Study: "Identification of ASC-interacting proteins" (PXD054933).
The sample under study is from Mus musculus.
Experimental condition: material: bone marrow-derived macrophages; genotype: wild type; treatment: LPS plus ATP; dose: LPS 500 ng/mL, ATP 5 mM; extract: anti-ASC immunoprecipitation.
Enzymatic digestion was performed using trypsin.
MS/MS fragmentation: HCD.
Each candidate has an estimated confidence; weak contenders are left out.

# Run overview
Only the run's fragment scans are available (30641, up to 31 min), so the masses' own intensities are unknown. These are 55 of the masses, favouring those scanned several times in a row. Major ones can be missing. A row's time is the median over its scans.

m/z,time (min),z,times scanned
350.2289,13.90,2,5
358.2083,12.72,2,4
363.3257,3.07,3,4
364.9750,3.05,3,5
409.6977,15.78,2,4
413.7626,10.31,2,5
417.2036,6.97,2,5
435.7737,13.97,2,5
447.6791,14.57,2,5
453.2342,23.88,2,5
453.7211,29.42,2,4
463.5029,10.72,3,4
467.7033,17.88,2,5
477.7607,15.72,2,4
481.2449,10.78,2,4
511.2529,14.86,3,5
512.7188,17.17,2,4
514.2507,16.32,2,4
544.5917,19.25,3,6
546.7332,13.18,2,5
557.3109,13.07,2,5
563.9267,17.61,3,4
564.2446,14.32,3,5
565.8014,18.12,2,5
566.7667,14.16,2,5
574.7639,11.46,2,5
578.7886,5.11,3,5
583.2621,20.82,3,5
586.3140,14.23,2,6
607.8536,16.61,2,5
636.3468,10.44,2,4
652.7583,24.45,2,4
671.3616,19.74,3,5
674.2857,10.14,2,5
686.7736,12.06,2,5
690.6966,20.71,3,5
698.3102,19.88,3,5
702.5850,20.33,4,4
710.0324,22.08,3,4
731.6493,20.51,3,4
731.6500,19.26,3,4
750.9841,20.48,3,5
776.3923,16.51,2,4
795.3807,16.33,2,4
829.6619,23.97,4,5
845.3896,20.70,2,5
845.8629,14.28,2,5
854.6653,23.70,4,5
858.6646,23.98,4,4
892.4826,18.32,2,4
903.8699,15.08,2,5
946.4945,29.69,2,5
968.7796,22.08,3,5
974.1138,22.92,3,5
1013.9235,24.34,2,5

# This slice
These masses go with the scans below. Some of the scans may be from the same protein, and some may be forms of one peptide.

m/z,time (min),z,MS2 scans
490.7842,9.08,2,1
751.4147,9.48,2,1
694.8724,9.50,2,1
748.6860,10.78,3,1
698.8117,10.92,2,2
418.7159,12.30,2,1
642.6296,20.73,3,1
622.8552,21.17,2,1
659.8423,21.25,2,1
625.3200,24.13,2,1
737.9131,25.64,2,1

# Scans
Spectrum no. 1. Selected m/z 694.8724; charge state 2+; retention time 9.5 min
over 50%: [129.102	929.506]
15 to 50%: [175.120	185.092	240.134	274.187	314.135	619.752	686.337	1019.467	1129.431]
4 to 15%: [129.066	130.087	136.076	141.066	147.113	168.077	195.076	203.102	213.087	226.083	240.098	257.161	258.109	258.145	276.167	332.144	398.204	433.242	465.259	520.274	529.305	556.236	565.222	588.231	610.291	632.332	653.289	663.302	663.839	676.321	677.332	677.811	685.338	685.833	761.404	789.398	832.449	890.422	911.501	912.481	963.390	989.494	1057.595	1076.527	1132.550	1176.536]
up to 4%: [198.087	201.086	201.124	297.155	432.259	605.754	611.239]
Shortlist: {"TTEKPAGAISGTQK": "99%"}
Source protein: Inhibitor of nuclear factor kappa-B kinase subunit epsilon (Ikbke, Q9R0T8)
Explained peaks:
147.113,y1
433.242,y4
520.274,y5
761.404,y8
832.449,y9
929.506,y10
465.259,y10(2+)
1057.595,y11
529.305,y11(2+)
203.102,b2
332.144,b3
685.338,b7
129.102,y1-H2O
130.087,y1-NH3
257.161,y2-H2O
258.145,y2-NH3
911.501,y10-H2O
912.481,y10-NH3
185.092,b2-H2O
314.135,b3-H2O
297.155,int(PAGA)

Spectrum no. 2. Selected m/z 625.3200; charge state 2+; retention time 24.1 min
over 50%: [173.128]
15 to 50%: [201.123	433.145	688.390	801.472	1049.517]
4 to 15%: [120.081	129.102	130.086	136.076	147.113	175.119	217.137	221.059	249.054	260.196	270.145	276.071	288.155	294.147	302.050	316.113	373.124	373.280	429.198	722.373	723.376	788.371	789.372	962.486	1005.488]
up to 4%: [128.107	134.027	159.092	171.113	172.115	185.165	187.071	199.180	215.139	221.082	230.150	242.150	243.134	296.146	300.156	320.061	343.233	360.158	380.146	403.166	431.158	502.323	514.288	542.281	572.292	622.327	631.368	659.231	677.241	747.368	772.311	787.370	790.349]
Shortlist: {"SLSC[+58.0055]LGEELLK": "90%"}
Source protein: Inhibitor of nuclear factor kappa-B kinase subunit epsilon (Ikbke, Q9R0T8)
Explained peaks:
147.113,y1
260.196,y2
373.280,y3
502.323,y4
631.368,y5
688.390,y6
801.472,y7
962.486,y8
1049.517,y9
201.123,b2
288.155,b3
129.102,y1-H2O
130.086,y1-NH3
270.145,b3-H2O
431.158,b4-H2O
173.128,a2
171.113,int(LG)
187.071,int(GE)
215.139,int(EL-CO)
221.059,int(SC[+58.0055]-CO)
243.134,int(EL)
249.054,int(SC[+58.0055])
300.156,int(LGE)
316.113,int(GEE)
429.198,int(LGEE)

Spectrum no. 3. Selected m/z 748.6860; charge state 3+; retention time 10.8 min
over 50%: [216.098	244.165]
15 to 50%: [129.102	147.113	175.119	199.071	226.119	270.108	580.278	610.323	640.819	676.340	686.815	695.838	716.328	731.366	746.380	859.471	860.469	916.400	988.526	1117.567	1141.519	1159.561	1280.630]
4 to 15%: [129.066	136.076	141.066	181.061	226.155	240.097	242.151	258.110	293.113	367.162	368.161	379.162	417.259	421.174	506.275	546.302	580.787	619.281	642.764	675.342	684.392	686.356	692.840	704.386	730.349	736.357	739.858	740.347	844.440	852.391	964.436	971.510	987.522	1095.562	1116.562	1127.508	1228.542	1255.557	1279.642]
Shortlist: {"ASEQGAEVSPQPM[Oxidation]APHPGPDPK via the M+1 peak": "85%"}
Source protein: Inhibitor of nuclear factor kappa-B kinase subunit epsilon (Ikbke, Q9R0T8)
Explained peaks:
147.113,y1
244.165,y2
610.323,y6
844.440,y8
1159.561,y11
580.278,y11(2+)
692.840,y13(2+)
736.357,y14(2+)
129.102,y1-H2O
226.155,y2-H2O
730.349,y7-NH3
1095.562,y11-CH4SO
141.066,b2-H2O
270.108,b3-H2O
240.097,int(GAE-H2O)
258.110,int(GAE)
367.162,int(PGPD)

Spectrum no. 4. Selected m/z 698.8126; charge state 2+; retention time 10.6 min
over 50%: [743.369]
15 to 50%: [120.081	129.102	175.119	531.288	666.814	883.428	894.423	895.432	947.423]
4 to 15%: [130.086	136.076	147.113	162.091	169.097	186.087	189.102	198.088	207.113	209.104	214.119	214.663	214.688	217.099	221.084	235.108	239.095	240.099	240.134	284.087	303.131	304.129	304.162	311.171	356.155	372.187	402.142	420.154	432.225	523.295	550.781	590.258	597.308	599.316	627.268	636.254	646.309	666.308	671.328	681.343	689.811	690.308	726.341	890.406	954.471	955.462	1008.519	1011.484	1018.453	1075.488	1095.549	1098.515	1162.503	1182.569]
Shortlist: {"FSSGAGM[Oxidation]PDVQER": "90%", "FSSGSGMPDVQER": "5%"}
More than one peptide fits the precursor and some of the fragments.
Source protein: Inhibitor of nuclear factor kappa-B kinase subunit epsilon (Ikbke, Q9R0T8)
Explained peaks, assuming the first:
175.119,y1
304.162,y2
432.225,y3
531.288,y4
646.309,y5
743.369,y6
372.187,y6(2+)
890.406,y7
947.423,y8
1018.453,y9
1075.488,y10
1162.503,y11
235.108,b2
726.341,y6-NH3
883.428,y8-CH4SO
1011.484,y10-CH4SO
1098.515,y11-CH4SO
217.099,b2-H2O
304.129,b3-H2O
590.258,b7-CH4SO
636.254,b7-H2O
207.113,a2
666.814,parent-CH4SO(2+)
689.811,parent-H2O(2+)
690.308,parent-NH3(2+)
186.087,int(GAG)
303.131,int(SSGA)
120.081,immonium F

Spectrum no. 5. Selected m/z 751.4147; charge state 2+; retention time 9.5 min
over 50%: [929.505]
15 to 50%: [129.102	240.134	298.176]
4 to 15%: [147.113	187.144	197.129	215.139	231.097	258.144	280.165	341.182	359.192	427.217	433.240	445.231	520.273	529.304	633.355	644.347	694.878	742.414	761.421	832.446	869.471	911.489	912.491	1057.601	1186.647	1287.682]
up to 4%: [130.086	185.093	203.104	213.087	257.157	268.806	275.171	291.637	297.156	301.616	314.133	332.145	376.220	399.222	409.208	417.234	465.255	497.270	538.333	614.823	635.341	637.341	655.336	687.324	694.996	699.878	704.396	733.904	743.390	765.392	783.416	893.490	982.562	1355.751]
Relative to scan 1, the neutral mass is about 113.08 Da heavier. Recurring here: scan 1's y4, y5, y8, y9, y10, y10(2+), y11 and y11(2+). Moved by the same mass: scan 1's b3 to 445.231 (b4 here).
Shortlist: {"ITTEKPAGAISGTQK": "99%"}
Source protein: Inhibitor of nuclear factor kappa-B kinase subunit epsilon (Ikbke, Q9R0T8)
Explained peaks:
147.113,y1
275.171,y2
376.220,y3
433.240,y4
520.273,y5
633.355,y6
704.396,y7
761.421,y8
832.446,y9
929.505,y10
465.255,y10(2+)
1057.601,y11
529.304,y11(2+)
1186.647,y12
1287.682,y13
644.347,y13(2+)
694.878,y14(2+)
215.139,b2
445.231,b4
869.471,b9
982.562,b10
129.102,y1-H2O
130.086,y1-NH3
258.144,y2-NH3
359.192,y3-NH3
911.489,y10-H2O
912.491,y10-NH3
635.341,y13-H2O(2+)
197.129,b2-H2O
298.176,b3-H2O
427.217,b4-H2O
187.144,a2
417.234,a4
742.414,parent-H2O(2+)
185.093,int(TT-H2O)
203.104,int(TT)
213.087,int(TE-H2O)
231.097,int(TE)
297.156,int(PAGA)
314.133,int(TTE-H2O)
332.145,int(TTE)
497.270,int(PAGAIS)

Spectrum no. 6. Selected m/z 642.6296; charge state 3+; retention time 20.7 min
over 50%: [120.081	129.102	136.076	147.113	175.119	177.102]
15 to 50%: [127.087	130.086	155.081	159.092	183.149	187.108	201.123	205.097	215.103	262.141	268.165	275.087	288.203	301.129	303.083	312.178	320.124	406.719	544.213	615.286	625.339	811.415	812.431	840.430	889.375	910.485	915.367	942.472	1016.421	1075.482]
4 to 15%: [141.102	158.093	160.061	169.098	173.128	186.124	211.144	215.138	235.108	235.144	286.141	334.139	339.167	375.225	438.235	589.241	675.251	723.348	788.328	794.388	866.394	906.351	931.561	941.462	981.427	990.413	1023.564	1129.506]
Shortlist: {"GFDVVSVM[+15.9949]SVTLSC[+58.0055]DHR": "90%"}
Source protein: a variant or close relative of Dihydrolipoyllysine-residue acetyltransferase component of pyruvate dehydrogenase complex, mitochondrial (Dlat, Q8BMF4)
Explained peaks:
175.119,y1
312.178,y2
675.251,y5
788.328,y6
889.375,y7
1075.482,y9
205.097,b2
320.124,b3
158.093,y1-NH3
177.102,a2
120.081,immonium F

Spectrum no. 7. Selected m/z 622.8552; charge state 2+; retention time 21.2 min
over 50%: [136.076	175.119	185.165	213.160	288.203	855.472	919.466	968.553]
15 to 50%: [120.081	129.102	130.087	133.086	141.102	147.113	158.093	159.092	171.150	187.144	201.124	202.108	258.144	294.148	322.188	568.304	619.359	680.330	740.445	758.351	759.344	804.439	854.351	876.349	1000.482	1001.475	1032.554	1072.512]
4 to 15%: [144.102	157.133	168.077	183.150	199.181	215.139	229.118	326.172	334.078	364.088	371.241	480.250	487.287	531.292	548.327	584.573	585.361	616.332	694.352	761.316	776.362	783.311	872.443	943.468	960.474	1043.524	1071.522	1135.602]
Shortlist: {"VLLDGQALM[Oxidation]LR": "99%"}
Source protein: Inhibitor of nuclear factor kappa-B kinase subunit epsilon (Ikbke, Q9R0T8)
Explained peaks:
175.119,y1
288.203,y2
548.327,y4
619.359,y5
804.439,y7
919.466,y8
1032.554,y9
213.160,b2
158.093,y1-NH3
371.241,y3-CH4SO
531.292,y4-NH3
740.445,y7-CH4SO
855.472,y8-CH4SO
968.553,y9-CH4SO
185.165,a2

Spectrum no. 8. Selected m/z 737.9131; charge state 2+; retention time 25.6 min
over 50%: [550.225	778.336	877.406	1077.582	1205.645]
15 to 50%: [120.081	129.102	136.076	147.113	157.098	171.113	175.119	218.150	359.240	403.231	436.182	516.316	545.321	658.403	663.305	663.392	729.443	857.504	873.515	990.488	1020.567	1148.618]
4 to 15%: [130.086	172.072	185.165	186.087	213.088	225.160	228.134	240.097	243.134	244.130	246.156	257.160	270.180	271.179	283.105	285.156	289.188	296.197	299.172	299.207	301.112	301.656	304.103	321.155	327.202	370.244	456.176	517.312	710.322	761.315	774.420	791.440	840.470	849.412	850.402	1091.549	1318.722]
Shortlist: {"GVLGAGYQALWLAR": "99%"}
Source protein: Inhibitor of nuclear factor kappa-B kinase subunit epsilon (Ikbke, Q9R0T8)
Explained peaks:
175.119,y1
246.156,y2
359.240,y3
545.321,y4
658.403,y5
729.443,y6
857.504,y7
1020.567,y8
1077.582,y9
1148.618,y10
1205.645,y11
1318.722,y12
157.098,b2
270.180,b3
327.202,b4
840.470,y7-NH3
129.102,a2
299.207,a4
186.087,int(GAG)
299.172,int(LGAG)
136.076,immonium Y

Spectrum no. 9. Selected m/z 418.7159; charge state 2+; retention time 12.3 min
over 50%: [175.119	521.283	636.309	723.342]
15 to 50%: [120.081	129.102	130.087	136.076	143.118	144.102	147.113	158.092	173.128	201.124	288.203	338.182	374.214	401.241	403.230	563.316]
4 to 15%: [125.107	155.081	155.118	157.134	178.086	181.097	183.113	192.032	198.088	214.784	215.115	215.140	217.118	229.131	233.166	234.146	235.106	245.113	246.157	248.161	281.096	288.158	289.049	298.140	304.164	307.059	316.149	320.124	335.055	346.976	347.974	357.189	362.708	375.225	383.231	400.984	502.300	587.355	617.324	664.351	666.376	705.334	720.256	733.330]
Shortlist: {"LSDFGAAR": "99%"}
Source protein: Inhibitor of nuclear factor kappa-B kinase subunit epsilon (Ikbke, Q9R0T8)
Explained peaks:
175.119,y1
246.157,y2
374.214,y4
521.283,y5
636.309,y6
723.342,y7
201.124,b2
316.149,b3
158.092,y1-NH3
229.131,y2-NH3
357.189,y4-NH3
705.334,y7-H2O
183.113,b2-H2O
298.140,b3-H2O
173.128,a2
288.158,a3
320.124,int(DFG)
120.081,immonium F

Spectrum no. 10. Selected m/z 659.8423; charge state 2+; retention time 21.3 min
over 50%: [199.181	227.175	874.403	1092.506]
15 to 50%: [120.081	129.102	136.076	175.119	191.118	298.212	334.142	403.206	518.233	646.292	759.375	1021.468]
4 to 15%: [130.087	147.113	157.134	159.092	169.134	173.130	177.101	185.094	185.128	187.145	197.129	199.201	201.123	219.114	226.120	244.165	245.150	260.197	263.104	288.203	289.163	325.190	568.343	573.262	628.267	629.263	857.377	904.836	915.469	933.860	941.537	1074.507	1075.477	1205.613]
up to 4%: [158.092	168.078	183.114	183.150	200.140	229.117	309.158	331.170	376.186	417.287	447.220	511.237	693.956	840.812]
Shortlist: {"LLAFDLQDNNR": "99%"}
Source protein: Inhibitor of nuclear factor kappa-B kinase subunit epsilon (Ikbke, Q9R0T8)
Explained peaks:
175.119,y1
289.163,y2
403.206,y3
518.233,y4
646.292,y5
759.375,y6
874.403,y7
1021.468,y8
511.237,y8(2+)
1092.506,y9
227.175,b2
298.212,b3
158.092,y1-NH3
629.263,y5-NH3
857.377,y7-NH3
1074.507,y9-H2O
1075.477,y9-NH3
199.181,a2
157.134,int(LA-CO)
185.128,int(LA)
191.118,int(AF-CO)
201.123,int(DL-CO)
219.114,int(AF)
229.117,int(DL)
263.104,int(FD)
334.142,int(AFD)
376.186,int(FDL)
120.081,immonium F

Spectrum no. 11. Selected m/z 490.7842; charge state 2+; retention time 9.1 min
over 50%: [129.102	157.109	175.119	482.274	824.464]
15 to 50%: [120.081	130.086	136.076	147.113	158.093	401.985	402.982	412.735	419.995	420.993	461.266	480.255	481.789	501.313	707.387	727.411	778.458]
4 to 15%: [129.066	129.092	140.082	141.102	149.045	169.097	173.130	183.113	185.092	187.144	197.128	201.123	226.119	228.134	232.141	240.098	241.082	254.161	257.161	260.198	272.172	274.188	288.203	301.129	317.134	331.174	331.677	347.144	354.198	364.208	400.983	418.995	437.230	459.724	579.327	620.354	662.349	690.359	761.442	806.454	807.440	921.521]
Shortlist: {"RPPEVQVR": "99%"}
Source protein: Inhibitor of nuclear factor kappa-B kinase subunit epsilon (Ikbke, Q9R0T8)
Explained peaks:
175.119,y1
274.188,y2
501.313,y4
727.411,y6
364.208,y6(2+)
824.464,y7
412.735,y7(2+)
254.161,b2
480.255,b4
579.327,b5
707.387,b6
354.198,b6(2+)
806.454,b7
157.109,y1-H2O
158.093,y1-NH3
257.161,y2-NH3
807.440,y7-NH3
690.359,b6-NH3
778.458,a7
481.789,parent-H2O(2+)
482.274,parent-NH3(2+)
228.134,int(VQ)

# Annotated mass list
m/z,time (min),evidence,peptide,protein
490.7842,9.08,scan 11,RPPEVQVR,Ikbke
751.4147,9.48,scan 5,ITTEKPAGAISGTQK,Ikbke
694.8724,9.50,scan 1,TTEKPAGAISGTQK,Ikbke
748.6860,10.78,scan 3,ASEQGAEVSPQPM[Oxidation]APHPGPDPK via the M+1 peak,Ikbke
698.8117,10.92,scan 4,FSSGAGM[Oxidation]PDVQER,Ikbke
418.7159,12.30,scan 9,LSDFGAAR,Ikbke
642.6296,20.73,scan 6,GFDVVSVM[+15.9949]SVTLSC[+58.0055]DHR,a variant or close relative of Dlat
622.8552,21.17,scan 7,VLLDGQALM[Oxidation]LR,Ikbke
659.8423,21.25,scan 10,LLAFDLQDNNR,Ikbke
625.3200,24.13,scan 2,SLSC[+58.0055]LGEELLK,Ikbke
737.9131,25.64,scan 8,GVLGAGYQALWLAR,Ikbke

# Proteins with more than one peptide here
- Scans 1, 2, 3, 4, 5, 7, 8, 9, 10 and 11: 10 peptides of Inhibitor of nuclear factor kappa-B kinase subunit epsilon (Ikbke, Q9R0T8). These scans cover residues 47-54, 155-162, 237-251, 419-443, 479-491, 521-531, 657-678 and 693-703 of its 717 residues.